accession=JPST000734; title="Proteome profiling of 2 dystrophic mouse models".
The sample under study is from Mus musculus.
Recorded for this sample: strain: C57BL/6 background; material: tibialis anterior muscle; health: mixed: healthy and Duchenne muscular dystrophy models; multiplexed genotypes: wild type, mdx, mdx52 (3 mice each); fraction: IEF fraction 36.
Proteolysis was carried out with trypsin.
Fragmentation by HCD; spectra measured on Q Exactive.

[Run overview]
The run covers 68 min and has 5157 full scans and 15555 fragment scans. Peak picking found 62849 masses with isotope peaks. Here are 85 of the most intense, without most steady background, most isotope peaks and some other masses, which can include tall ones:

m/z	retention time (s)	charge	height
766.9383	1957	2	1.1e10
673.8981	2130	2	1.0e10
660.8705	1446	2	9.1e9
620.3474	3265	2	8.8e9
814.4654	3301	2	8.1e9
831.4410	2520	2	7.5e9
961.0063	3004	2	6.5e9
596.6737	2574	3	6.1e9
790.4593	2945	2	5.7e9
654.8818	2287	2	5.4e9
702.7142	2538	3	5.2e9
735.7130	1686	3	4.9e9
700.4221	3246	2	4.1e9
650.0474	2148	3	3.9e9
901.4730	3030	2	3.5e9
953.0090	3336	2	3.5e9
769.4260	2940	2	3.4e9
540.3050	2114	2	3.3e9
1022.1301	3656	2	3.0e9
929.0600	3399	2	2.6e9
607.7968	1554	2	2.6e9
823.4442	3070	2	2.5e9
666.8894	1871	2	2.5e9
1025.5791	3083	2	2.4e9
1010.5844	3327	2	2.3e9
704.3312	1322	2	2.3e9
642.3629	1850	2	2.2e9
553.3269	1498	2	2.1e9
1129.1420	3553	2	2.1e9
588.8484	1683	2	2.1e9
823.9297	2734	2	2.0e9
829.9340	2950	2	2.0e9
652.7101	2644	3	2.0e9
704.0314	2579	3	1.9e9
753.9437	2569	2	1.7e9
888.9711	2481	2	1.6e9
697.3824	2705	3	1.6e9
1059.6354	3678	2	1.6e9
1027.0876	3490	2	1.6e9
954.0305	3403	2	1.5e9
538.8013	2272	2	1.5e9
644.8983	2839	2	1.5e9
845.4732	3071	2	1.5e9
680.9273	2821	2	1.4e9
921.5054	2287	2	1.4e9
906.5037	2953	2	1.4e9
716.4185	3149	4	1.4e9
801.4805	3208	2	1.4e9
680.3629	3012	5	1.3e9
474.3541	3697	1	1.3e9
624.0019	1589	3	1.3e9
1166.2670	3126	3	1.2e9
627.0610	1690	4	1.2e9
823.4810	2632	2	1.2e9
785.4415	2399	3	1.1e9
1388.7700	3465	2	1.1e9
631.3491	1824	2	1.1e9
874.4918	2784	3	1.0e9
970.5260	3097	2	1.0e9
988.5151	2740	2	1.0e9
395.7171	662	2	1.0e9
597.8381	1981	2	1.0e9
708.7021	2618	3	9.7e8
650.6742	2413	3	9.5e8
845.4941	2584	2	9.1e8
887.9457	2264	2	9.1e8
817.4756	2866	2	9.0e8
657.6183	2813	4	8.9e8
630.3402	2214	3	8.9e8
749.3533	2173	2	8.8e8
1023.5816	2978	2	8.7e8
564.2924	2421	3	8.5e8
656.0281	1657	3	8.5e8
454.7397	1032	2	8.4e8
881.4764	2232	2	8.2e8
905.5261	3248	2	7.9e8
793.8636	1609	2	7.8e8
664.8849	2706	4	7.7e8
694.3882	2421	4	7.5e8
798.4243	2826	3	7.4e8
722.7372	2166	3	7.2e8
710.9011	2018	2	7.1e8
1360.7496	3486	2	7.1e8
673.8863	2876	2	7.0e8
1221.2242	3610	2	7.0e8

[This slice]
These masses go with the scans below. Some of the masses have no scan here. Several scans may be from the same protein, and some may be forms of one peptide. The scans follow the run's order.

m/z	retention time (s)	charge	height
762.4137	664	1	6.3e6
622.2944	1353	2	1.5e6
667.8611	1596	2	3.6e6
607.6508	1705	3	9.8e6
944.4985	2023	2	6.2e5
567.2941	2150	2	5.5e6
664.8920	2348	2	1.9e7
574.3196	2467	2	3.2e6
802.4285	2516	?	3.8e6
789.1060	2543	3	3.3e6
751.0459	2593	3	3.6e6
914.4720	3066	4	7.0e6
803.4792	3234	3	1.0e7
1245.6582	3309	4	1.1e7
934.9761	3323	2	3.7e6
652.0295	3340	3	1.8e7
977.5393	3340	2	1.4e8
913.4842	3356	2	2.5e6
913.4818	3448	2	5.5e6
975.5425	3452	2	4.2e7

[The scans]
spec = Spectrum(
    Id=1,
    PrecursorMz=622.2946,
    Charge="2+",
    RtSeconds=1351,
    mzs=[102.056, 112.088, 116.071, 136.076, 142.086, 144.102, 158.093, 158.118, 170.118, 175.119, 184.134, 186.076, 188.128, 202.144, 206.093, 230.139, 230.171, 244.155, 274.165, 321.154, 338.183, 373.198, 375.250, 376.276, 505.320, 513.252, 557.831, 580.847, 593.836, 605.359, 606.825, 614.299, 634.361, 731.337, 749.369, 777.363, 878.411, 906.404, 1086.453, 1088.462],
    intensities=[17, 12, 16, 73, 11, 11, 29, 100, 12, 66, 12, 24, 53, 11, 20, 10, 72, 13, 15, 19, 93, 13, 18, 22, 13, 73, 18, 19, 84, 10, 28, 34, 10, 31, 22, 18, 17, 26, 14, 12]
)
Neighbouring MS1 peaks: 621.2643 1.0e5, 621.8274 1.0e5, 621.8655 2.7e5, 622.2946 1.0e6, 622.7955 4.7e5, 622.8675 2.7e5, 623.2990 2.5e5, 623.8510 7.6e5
Peaks accounted for: {"175.119": "y1 +R", "338.183": "y2 +Y", "731.337": "y5 +TYE", "513.252": "b3 +(+229.16)-EGD(-18.01)", "614.299": "b4 +T", "777.363": "b5 +Y", "906.404": "b6 +E", "158.093": "y1-NH3", "321.154": "y2-NH3", "749.369": "a5", "878.411": "a6", "102.056": "Imm-E", "112.088": "Imm-R-NH3", "136.076": "Imm-Y", "230.171": "cleaved tag"}
Call: (+229.16)-EGD(-18.01)TYEYR
Match confidence: more likely than not
Also possible: (+229.16)-E(-18.01)GDTYEYR - less likely
The fragments leave the site open.
From: Titin (Ttn, A2ASS6)

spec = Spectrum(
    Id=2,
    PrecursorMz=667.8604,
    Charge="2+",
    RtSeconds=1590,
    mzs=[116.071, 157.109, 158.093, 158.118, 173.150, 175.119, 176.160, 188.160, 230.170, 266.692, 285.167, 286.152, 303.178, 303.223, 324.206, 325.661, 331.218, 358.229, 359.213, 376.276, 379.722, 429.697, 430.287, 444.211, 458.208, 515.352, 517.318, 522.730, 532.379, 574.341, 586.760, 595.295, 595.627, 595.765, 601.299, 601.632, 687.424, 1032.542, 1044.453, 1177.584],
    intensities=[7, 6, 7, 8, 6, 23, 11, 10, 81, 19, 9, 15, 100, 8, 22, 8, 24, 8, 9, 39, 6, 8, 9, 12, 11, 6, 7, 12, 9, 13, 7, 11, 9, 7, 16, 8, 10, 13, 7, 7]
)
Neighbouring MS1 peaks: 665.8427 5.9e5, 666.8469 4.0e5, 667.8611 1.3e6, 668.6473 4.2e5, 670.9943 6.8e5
Peaks accounted for: {"175.119": "y1 +R", "303.178": "y2 +Q", "331.218": "b1 +(+229.16)-T", "430.287": "b2 +V", "517.318": "b3 +S", "574.341": "b4 +G", "687.424": "b5 +L", "1032.542": "b8 +TED", "157.109": "y1-H2O", "158.093": "y1-NH3", "285.167": "y2-H2O", "286.152": "y2-NH3", "444.211": "y8-H2O^2+", "303.223": "a1", "230.170": "cleaved tag"}
Call: (+229.16)-TVSGLTEDQR
Match confidence: almost certain
From: Titin (Ttn, A2ASS6)

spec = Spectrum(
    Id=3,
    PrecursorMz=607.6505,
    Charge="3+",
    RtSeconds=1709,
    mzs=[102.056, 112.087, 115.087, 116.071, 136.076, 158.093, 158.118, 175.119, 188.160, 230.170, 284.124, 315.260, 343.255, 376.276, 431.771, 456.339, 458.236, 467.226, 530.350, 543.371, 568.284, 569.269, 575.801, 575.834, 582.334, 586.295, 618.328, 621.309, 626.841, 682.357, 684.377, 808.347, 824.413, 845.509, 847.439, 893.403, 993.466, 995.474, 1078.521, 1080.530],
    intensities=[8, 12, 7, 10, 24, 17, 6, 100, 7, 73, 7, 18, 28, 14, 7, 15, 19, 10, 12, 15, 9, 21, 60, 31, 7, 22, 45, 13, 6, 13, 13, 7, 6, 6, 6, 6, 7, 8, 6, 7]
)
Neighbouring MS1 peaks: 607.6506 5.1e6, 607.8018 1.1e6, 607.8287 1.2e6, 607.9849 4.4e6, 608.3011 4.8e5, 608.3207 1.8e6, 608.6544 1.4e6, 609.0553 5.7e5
Peaks accounted for: {"175.119": "y1 +R", "458.236": "y4 +PAD", "586.295": "y5 +Q", "343.255": "b1 +(+229.16)-I", "456.339": "b2 +I", "543.371": "b3 +S", "431.771": "b5^2+ +YR", "618.328": "b8^2+ +EED", "682.357": "b9^2+ +Q", "158.093": "y1-NH3", "568.284": "y5-H2O", "569.269": "y5-NH3", "845.509": "b5-NH3", "315.260": "a1", "284.124": "int PAD", "102.056": "Imm-E", "112.087": "Imm-R-NH3", "136.076": "Imm-Y", "230.170": "cleaved tag"}
Call: (+229.16)-IISYREEDQPADR
Match confidence: almost certain
From: Titin (Ttn, A2ASS6)

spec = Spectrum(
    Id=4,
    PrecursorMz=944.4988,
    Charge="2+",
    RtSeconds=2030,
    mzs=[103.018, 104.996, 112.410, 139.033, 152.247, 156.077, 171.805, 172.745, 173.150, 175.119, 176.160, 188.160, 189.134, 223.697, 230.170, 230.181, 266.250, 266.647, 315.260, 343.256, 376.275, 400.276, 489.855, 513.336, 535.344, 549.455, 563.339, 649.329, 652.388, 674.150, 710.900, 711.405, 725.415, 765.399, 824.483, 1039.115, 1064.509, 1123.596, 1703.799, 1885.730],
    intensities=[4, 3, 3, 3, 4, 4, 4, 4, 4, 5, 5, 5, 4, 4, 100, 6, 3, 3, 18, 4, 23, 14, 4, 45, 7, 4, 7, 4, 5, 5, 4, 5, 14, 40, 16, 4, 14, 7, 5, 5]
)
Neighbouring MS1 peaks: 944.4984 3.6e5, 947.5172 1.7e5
Peaks accounted for: {"156.077": "y1 +H", "513.336": "y2 +K(+229.16)", "725.415": "y4 +PD", "824.483": "y5 +V", "1123.596": "y8 +PSD", "343.256": "b1 +(+229.16)-I", "400.276": "b2 +G", "563.339": "b3 +Y", "765.399": "b5 +SD", "1064.509": "b8 +PSD", "315.260": "a1", "535.344": "a3", "230.170": "cleaved tag"}
Call: (+229.16)-IGYSDPSDVPDK(+229.16)H
Match confidence: almost certain
From: Titin (Ttn, A2ASS6)

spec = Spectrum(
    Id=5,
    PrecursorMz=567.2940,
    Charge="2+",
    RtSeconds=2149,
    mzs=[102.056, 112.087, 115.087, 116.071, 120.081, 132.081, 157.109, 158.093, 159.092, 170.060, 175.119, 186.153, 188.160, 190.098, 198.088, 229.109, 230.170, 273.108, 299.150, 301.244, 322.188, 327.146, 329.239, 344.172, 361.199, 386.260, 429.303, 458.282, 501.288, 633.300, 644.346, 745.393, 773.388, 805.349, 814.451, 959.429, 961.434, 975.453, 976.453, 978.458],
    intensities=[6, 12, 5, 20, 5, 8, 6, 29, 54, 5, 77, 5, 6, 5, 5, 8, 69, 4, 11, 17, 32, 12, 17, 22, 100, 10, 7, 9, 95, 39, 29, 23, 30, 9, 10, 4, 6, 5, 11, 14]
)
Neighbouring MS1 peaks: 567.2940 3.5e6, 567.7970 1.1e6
Peaks accounted for: {"175.119": "y1 +R", "361.199": "y2 +W", "633.300": "y4 +E(+14.02)E", "805.349": "y6 +GD", "329.239": "b1 +(+229.16)-V", "386.260": "b2 +G", "501.288": "b3 +D", "644.346": "b4 +E(+14.02)", "773.388": "b5 +E", "157.109": "y1-H2O", "158.093": "y1-NH3", "344.172": "y2-NH3", "301.244": "a1", "745.393": "a5", "273.108": "int E(+14.02)E", "102.056": "Imm-E", "112.087": "Imm-R-NH3", "159.092": "Imm-W", "230.170": "cleaved tag"}
Call: (+229.16)-VGDE(+14.02)EWR
Match confidence: highly likely
From: Titin (Ttn, A2ASS6)

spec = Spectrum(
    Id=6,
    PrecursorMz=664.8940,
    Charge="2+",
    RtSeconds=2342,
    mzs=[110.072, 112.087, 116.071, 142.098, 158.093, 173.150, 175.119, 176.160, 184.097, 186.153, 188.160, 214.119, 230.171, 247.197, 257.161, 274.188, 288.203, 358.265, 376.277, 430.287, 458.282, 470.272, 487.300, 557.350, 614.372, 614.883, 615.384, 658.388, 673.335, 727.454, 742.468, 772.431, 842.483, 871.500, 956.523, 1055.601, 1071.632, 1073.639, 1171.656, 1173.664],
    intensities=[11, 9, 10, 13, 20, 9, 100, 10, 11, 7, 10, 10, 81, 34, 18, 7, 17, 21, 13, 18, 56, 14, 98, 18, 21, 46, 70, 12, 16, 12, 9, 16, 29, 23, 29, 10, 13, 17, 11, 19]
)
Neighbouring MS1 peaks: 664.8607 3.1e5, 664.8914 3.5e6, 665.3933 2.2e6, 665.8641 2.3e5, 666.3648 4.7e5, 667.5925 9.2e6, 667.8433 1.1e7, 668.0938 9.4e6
Peaks accounted for: {"175.119": "y1 +R", "274.188": "y2 +V", "487.300": "y4 +NV", "772.431": "y7 +GID", "871.500": "y8 +V", "458.282": "b1 +(+229.16)-K(+100.02)", "557.350": "b2 +V", "614.372": "b3 +G", "727.454": "b4 +I", "842.483": "b5 +D", "956.523": "b6 +N", "1055.601": "b7 +V", "158.093": "y1-NH3", "257.161": "y2-NH3", "470.272": "y4-NH3", "430.287": "a1", "214.119": "int NV", "112.087": "Imm-R-NH3", "230.171": "cleaved tag"}
Call: (+229.16)-K(+100.02)VGIDNVVR
Match confidence: highly likely
From: Titin (Ttn, A2ASS6)

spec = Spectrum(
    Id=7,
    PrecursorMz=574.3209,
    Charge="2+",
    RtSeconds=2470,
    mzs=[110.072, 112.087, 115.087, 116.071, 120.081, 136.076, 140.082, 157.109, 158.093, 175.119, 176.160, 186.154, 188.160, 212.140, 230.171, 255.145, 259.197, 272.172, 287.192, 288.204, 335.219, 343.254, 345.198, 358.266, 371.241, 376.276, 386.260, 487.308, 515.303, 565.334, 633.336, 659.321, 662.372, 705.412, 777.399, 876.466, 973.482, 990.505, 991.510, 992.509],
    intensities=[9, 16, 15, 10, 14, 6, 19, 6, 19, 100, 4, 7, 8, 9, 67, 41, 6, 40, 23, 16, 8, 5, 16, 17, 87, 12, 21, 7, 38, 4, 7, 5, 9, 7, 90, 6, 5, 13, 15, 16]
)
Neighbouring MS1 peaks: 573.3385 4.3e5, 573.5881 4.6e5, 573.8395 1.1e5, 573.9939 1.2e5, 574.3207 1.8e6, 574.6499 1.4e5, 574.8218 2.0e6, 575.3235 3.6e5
Peaks accounted for: {"175.119": "y1 +R", "272.172": "y2 +P", "371.241": "y3 +V", "633.336": "y5 +FN(+0.98)", "287.192": "b1 +(+229.16)-G", "386.260": "b2 +V", "515.303": "b3 +E", "662.372": "b4 +F", "777.399": "b5 +N(+0.98)", "876.466": "b6 +V", "157.109": "y1-H2O", "158.093": "y1-NH3", "255.145": "y2-NH3", "259.197": "a1", "358.266": "a2", "487.308": "a3", "112.087": "Imm-R-NH3", "120.081": "Imm-F", "230.171": "cleaved tag"}
Call: (+229.16)-GVEFN(+0.98)VPR
Match confidence: almost certain
From: Titin (Ttn, A2ASS6)

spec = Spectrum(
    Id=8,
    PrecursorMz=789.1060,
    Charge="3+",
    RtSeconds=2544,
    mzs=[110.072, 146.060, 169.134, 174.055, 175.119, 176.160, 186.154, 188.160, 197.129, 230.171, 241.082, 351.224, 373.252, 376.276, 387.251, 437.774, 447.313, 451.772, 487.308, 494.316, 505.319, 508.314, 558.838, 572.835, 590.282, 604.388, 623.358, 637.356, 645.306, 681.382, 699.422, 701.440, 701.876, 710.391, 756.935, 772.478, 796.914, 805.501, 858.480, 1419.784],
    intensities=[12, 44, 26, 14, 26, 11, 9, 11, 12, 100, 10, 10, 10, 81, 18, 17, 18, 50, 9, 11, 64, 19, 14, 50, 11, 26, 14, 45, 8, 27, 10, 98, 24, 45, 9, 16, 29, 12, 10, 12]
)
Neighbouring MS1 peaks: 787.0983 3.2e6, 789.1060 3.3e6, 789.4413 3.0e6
Peaks accounted for: none made
Call: unassigned

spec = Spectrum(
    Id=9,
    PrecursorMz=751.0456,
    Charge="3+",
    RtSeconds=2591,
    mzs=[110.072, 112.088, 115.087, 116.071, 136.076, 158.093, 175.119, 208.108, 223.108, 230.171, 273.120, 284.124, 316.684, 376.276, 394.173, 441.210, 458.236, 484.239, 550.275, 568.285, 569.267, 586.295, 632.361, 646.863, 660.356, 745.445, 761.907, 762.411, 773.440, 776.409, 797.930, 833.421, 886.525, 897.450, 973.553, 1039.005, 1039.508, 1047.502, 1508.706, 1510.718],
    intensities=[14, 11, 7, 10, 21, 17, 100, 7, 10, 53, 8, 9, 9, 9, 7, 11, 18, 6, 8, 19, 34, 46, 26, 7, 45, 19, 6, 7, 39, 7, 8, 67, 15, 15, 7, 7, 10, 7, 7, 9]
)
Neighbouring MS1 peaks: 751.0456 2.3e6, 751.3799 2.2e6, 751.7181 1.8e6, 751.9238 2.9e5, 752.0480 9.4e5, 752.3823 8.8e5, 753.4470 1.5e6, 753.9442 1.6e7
Relative to scan 3, the neutral mass is about 430.19 Da heavier. Recurring here: scan 3's y1, y4 and y5. Shifted by that mass, divided by the ion's charge: that scan's b1 to 773.440 (b5 here), b2 to 886.525 (b6 here), b3 to 973.553 (b7 here), b5^2+ to 646.863 (b9^2+ here), b8^2+ to 833.421 (b12^2+ here).
Peaks accounted for: {"175.119": "y1 +R", "458.236": "y4 +PAD", "586.295": "y5 +Q", "660.356": "b4", "773.440": "b5 +I", "886.525": "b6 +I", "973.553": "b7 +S", "646.863": "b9^2+ +YR", "833.421": "b12^2+ +EED", "897.450": "b13^2+ +Q", "1039.005": "b16^2+ +PAD", "158.093": "y1-NH3", "273.120": "y2-NH3", "441.210": "y4-NH3", "568.285": "y5-H2O", "569.267": "y5-NH3", "632.361": "a4", "745.445": "a5", "284.124": "int PAD", "112.088": "Imm-R-NH3", "136.076": "Imm-Y", "230.171": "cleaved tag", "1039.508": "b16^2+ M+1"}
Call: (+229.16)-ID(-18.01)GYIISYREEDQPADR
Match confidence: highly likely
From: Titin (Ttn, A2ASS6)

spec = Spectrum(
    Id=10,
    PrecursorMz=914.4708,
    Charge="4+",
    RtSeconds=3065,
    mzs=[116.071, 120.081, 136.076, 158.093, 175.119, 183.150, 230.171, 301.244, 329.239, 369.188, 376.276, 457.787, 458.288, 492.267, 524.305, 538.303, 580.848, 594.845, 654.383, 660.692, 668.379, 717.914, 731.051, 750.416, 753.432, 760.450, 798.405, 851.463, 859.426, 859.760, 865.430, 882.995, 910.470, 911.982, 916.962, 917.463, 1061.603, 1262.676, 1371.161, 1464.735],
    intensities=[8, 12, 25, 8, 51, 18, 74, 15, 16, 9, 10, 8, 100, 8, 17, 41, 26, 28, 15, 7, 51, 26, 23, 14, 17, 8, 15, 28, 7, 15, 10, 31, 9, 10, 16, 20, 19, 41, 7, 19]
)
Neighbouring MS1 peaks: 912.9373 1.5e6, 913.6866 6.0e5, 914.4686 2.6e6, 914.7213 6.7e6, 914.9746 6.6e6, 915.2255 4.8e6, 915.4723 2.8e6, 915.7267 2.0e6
Peaks accounted for: {"175.119": "y1 +R", "750.416": "y6", "851.463": "y7 +T", "1061.603": "y9 +PI", "1262.676": "y12 +GGS", "1464.735": "y14 +SD", "916.962": "y17^2+ +RPD", "329.239": "b1 +(+229.16)-V", "458.288": "b4^2+ +NK(+229.16)D", "538.303": "b5^2+ +C(+57.02)", "594.845": "b6^2+ +I", "668.379": "b7^2+ +F", "717.914": "b8^2+ +V", "753.432": "b9^2+ +A", "911.982": "b11^2+ +W(+15.99)D", "731.051": "b14^3+ +RPD", "798.405": "b16^3+ +SD", "865.430": "b19^3+ +GGS", "158.093": "y1-NH3", "301.244": "a1", "369.188": "int DRP", "120.081": "Imm-F", "136.076": "Imm-Y", "230.171": "cleaved tag", "917.463": "y17^2+ M+1"}
Call: (+229.16)-VNK(+229.16)DC(+57.02)IFVAW(+15.99)DRPDSDGGSPITGYLIER
Match confidence: more likely than not
From: Titin (Ttn, A2ASS6), if the peptide is right

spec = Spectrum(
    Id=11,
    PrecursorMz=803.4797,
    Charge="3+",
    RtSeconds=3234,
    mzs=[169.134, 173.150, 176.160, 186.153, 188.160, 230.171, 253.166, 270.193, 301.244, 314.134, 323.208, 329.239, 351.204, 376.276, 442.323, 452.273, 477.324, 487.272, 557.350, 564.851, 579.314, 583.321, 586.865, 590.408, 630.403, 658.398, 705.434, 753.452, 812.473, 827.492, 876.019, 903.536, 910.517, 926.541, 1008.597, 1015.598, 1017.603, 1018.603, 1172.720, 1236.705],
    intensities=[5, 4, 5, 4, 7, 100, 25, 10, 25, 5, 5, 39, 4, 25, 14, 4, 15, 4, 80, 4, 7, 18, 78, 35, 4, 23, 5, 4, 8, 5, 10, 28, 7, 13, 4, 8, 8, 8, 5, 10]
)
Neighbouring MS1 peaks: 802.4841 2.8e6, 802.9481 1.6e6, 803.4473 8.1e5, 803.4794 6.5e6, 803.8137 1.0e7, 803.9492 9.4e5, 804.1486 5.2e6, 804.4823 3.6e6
Peaks accounted for: {"376.276": "y1 +K(+229.16)", "477.324": "y2 +T", "590.408": "y3 +I", "705.434": "y4 +D", "903.536": "y6 +PT", "452.273": "y6^2+", "1172.720": "y8 +LR", "586.865": "y8^2+", "827.492": "y13^2+", "876.019": "y14^2+ +P", "926.541": "y15^2+ +T", "329.239": "b1 +(+229.16)-V", "442.323": "b2 +L", "557.350": "b3 +D", "658.398": "b4 +T", "812.473": "b6 +PG", "1008.597": "b8 +PV", "1236.705": "b10 +LN(+0.98)", "753.452": "b12^2+ +LR", "301.244": "a1", "630.403": "a4", "270.193": "int LR", "314.134": "int DTP", "351.204": "int PGPV", "579.314": "int PGPVLN(+0.98)", "230.171": "cleaved tag"}
Call: (+229.16)-VLDTPGPVLN(+0.98)LRPTDITK(+229.16)
Match confidence: almost certain
From: Titin (Ttn, A2ASS6)

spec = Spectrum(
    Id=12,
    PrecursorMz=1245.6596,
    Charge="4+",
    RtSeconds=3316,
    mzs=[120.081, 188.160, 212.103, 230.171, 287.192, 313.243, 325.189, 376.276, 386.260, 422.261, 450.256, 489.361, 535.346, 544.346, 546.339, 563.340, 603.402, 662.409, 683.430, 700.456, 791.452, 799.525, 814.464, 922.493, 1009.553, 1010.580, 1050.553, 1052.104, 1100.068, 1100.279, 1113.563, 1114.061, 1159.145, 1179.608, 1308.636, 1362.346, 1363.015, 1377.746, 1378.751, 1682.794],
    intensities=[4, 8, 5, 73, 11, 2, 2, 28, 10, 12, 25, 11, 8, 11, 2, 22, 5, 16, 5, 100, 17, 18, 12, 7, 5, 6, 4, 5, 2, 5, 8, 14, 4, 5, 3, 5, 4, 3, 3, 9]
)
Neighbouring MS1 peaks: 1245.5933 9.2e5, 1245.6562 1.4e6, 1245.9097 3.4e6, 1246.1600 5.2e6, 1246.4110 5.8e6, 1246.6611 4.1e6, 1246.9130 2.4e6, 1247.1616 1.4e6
Peaks accounted for: {"376.276": "y1 +K(+229.16)", "489.361": "y2 +L", "603.402": "y3 +N", "700.456": "y4 +P", "799.525": "y5 +V", "1052.104": "y14^2+", "1377.746": "y20^2+", "287.192": "b1 +(+229.16)-G", "450.256": "b2 +Y", "563.340": "b3 +I", "662.409": "b4 +V", "791.452": "b5 +E", "922.493": "b6 +M", "1050.553": "b7 +Q", "1308.636": "b9 +EE", "1682.794": "b13", "1113.563": "b15^2+ +WK(+229.16)", "683.430": "y4-NH3", "422.261": "a2", "535.346": "a3", "212.103": "int PN", "325.189": "int PNL", "544.346": "int WK(+229.16)", "230.171": "cleaved tag", "1114.061": "b15^2+ M+1"}
Call: (+229.16)-GYIVEMQEEGTTDWK(+229.16)PVNEPDK(+229.16)LLTAC(+57.02)EC(+57.02)VVPNLK(+229.16)
Match confidence: almost certain
From: Titin (Ttn, A2ASS6)

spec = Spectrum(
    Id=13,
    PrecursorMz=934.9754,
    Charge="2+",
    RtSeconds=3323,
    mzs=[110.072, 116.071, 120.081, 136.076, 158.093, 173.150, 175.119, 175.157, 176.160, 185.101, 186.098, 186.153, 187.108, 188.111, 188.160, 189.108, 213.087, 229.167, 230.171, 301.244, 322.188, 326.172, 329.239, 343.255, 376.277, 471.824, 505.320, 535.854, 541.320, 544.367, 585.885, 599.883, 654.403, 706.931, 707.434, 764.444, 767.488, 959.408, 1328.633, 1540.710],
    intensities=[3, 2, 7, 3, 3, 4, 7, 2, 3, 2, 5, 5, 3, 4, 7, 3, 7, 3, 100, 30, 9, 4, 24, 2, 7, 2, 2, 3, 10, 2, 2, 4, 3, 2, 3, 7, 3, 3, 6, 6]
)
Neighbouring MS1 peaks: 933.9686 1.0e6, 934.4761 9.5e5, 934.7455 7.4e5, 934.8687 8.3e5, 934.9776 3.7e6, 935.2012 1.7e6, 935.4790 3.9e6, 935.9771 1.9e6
Peaks accounted for: {"175.119": "y1 +R", "322.188": "y2 +F", "959.408": "y7", "1328.633": "y10 +LLE(+14.02)", "1540.710": "y12 +PD", "329.239": "b1 +(+229.16)-V", "541.320": "b3 +PD", "654.403": "b4 +L", "767.488": "b5 +L", "158.093": "y1-NH3", "301.244": "a1", "326.172": "int PDL", "120.081": "Imm-F", "136.076": "Imm-Y", "230.171": "cleaved tag"}
Call: (+229.16)-VPDLLE(+14.02)GC(+57.02)QYEFR
Match confidence: highly likely
From: Titin (Ttn, A2ASS6)

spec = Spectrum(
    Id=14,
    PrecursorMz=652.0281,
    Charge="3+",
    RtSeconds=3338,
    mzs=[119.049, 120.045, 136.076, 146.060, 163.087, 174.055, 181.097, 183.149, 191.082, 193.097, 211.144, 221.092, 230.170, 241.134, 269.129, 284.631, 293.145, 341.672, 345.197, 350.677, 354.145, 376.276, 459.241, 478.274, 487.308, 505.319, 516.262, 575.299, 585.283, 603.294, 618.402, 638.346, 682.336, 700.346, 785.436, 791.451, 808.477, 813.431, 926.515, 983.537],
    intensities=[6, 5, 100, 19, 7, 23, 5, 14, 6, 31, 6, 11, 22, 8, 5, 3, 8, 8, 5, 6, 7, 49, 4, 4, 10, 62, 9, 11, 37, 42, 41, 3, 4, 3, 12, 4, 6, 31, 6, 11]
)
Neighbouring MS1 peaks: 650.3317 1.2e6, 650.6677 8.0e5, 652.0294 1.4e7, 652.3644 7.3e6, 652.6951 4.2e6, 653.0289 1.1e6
Peaks accounted for: {"376.276": "y1 +K(+229.16)", "505.319": "y2 +E", "618.402": "y3 +L", "808.477": "y4 +W(+3.99)", "345.197": "b1 +(+229.16)-D", "459.241": "b2 +N", "516.262": "b3 +G", "603.294": "b4 +S", "700.346": "b5 +P", "813.431": "b6 +I", "926.515": "b7 +L", "983.537": "b8 +G", "487.308": "y2-H2O", "791.451": "y4-NH3", "585.283": "b4-H2O", "682.336": "b5-H2O", "575.299": "a4", "785.436": "a6", "183.149": "int PI-CO", "193.097": "int GY-CO", "211.144": "int PI", "221.092": "int GY", "354.145": "int YW(+3.99)", "136.076": "Imm-Y", "230.170": "cleaved tag"}
Call: (+229.16)-DNGSPILGYW(+3.99)LEK(+229.16)
Match confidence: highly likely
From: Titin (Ttn, A2ASS6)

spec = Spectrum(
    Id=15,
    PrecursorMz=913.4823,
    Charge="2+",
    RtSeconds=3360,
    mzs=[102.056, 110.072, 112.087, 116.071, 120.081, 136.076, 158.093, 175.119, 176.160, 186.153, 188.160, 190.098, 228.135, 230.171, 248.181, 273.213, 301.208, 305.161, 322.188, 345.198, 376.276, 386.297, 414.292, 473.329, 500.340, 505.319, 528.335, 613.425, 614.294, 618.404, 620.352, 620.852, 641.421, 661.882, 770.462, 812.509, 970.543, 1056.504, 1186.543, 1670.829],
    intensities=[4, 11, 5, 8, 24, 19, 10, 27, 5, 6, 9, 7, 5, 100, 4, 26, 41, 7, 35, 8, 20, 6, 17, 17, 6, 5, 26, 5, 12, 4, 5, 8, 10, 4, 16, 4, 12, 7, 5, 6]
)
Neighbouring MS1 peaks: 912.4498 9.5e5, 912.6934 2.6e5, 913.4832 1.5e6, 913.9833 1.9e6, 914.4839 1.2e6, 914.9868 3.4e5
Peaks accounted for: {"175.119": "y1 +R", "322.188": "y2 +F", "614.294": "y4 +YE", "1056.504": "y8", "301.208": "b1 +(+229.16)-A", "414.292": "b2 +L", "528.335": "b3 +N", "641.421": "b4 +L", "770.462": "b5 +E", "970.543": "b7 +E(+14.02)G", "158.093": "y1-NH3", "305.161": "y2-NH3", "273.213": "a1", "386.297": "a2", "500.340": "a3", "613.425": "a4", "228.135": "int LN", "102.056": "Imm-E", "112.087": "Imm-R-NH3", "120.081": "Imm-F", "136.076": "Imm-Y", "230.171": "cleaved tag"}
Call: (+229.16)-ALNLEE(+14.02)GIEYEFR
Match confidence: highly likely
From: Titin (Ttn, A2ASS6)

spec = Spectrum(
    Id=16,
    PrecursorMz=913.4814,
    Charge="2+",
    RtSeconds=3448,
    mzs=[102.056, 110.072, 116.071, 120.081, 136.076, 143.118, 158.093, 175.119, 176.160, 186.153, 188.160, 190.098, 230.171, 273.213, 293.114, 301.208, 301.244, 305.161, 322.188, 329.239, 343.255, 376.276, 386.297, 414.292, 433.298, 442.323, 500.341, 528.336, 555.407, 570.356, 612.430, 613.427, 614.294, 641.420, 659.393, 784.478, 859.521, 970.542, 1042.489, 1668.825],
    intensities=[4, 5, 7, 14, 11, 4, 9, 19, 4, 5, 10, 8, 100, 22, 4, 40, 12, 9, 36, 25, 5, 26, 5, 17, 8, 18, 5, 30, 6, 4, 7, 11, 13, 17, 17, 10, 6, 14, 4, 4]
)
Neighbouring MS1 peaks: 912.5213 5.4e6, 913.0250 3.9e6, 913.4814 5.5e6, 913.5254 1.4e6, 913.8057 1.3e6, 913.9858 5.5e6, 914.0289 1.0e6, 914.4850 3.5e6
Same precursor as scan 15. A modification may sit on another residue here, which would move the fragments between the two sites. Recurring here: scan 15's b1, b2, b3, b4, b7, y1, y2 and y4.
Peaks accounted for: {"175.119": "y1 +R", "322.188": "y2 +F", "614.294": "y4 +YE", "1042.489": "y8", "301.208": "b1 +(+229.16)-A", "414.292": "b2 +L", "528.336": "b3 +N", "641.420": "b4 +L", "784.478": "b5 +E(+14.02)", "970.542": "b7 +EG", "158.093": "y1-NH3", "305.161": "y2-NH3", "273.213": "a1", "386.297": "a2", "500.341": "a3", "613.427": "a4", "293.114": "int EY", "102.056": "Imm-E", "120.081": "Imm-F", "136.076": "Imm-Y", "230.171": "cleaved tag"}
Call: (+229.16)-ALNLE(+14.02)EGIEYEFR
Match confidence: highly likely
From: Titin (Ttn, A2ASS6)

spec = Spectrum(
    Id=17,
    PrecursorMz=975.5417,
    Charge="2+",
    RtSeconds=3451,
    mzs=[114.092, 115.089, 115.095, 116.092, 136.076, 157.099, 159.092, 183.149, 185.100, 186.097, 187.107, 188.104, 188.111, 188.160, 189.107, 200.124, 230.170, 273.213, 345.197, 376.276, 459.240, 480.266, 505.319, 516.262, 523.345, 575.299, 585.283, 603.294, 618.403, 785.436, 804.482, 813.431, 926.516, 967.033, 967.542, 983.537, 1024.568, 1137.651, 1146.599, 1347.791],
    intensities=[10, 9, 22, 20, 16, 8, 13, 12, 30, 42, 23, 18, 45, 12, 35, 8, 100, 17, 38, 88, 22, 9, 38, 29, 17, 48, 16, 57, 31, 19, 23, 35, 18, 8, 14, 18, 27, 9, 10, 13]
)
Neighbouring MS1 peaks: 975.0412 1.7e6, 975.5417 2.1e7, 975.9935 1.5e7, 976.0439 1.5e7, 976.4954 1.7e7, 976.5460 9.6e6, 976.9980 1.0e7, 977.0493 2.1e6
Relative to scan 14, this peptide measures about 3.99 Da lighter. Recurring here: that scan's b3, b4, b6, b7, b8, y1, y2 and y3. Moved by the same mass: that scan's y4 to 804.482.
Peaks accounted for: {"376.276": "y1 +K(+229.16)", "505.319": "y2 +E", "618.403": "y3 +L", "804.482": "y4 +W", "967.542": "y5 +Y", "1024.568": "y6 +G", "1137.651": "y7 +L", "1347.791": "y9 +PI", "345.197": "b1 +(+229.16)-D", "459.240": "b2 +N", "516.262": "b3 +G", "603.294": "b4 +S", "813.431": "b6 +PI", "926.516": "b7 +L", "983.537": "b8 +G", "1146.599": "b9 +Y", "585.283": "b4-H2O", "575.299": "a4", "785.436": "a6", "967.033": "prec-NH3^2+", "136.076": "Imm-Y", "159.092": "Imm-W", "230.170": "cleaved tag"}
Call: (+229.16)-DNGSPILGYWLEK(+229.16)
Match confidence: almost certain
From: Titin (Ttn, A2ASS6)

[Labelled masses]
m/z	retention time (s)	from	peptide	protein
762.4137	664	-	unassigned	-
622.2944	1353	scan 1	(+229.16)-EGD(-18.01)TYEYR (site uncertain)	Ttn
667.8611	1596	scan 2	(+229.16)-TVSGLTEDQR	Ttn
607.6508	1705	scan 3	(+229.16)-IISYREEDQPADR	Ttn
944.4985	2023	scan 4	(+229.16)-IGYSDPSDVPDK(+229.16)H	Ttn
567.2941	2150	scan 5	(+229.16)-VGDE(+14.02)EWR	Ttn
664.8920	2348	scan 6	(+229.16)-K(+100.02)VGIDNVVR	Ttn
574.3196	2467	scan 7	(+229.16)-GVEFN(+0.98)VPR	Ttn
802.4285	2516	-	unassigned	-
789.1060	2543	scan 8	unassigned	-
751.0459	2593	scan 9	(+229.16)-ID(-18.01)GYIISYREEDQPADR	Ttn
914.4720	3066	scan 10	(+229.16)-VNK(+229.16)DC(+57.02)IFVAW(+15.99)DRPDSDGGSPITGYLIER (uncertain)	Ttn, if the peptide is right
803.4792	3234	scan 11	(+229.16)-VLDTPGPVLN(+0.98)LRPTDITK(+229.16)	Ttn
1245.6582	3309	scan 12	(+229.16)-GYIVEMQEEGTTDWK(+229.16)PVNEPDK(+229.16)LLTAC(+57.02)EC(+57.02)VVPNLK(+229.16)	Ttn
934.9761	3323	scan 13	(+229.16)-VPDLLE(+14.02)GC(+57.02)QYEFR	Ttn
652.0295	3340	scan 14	(+229.16)-DNGSPILGYW(+3.99)LEK(+229.16)	Ttn
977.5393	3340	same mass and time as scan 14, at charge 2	(+229.16)-DNGSPILGYW(+3.99)LEK(+229.16)	Ttn
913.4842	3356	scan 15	(+229.16)-ALNLEE(+14.02)GIEYEFR	Ttn
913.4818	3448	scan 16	(+229.16)-ALNLE(+14.02)EGIEYEFR	Ttn
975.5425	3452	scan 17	(+229.16)-DNGSPILGYWLEK(+229.16)	Ttn

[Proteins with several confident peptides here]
- Scans 1, 2, 3, 4, 5, 6, 7, 9, 11, 12, 13, 14, 15, 16 and 17: 13 peptides of Titin (Ttn, A2ASS6). These scans cover residues 16717-16729, 17449-17456, 17527-17561, 18572-18579, 18862-18874, 18943-18949, 20431-20439, 20619-20635, 21459-21471, 22653-22670, 25273-25285 and 25370-25379 of its 35213 residues. Scan 10 may belong here too.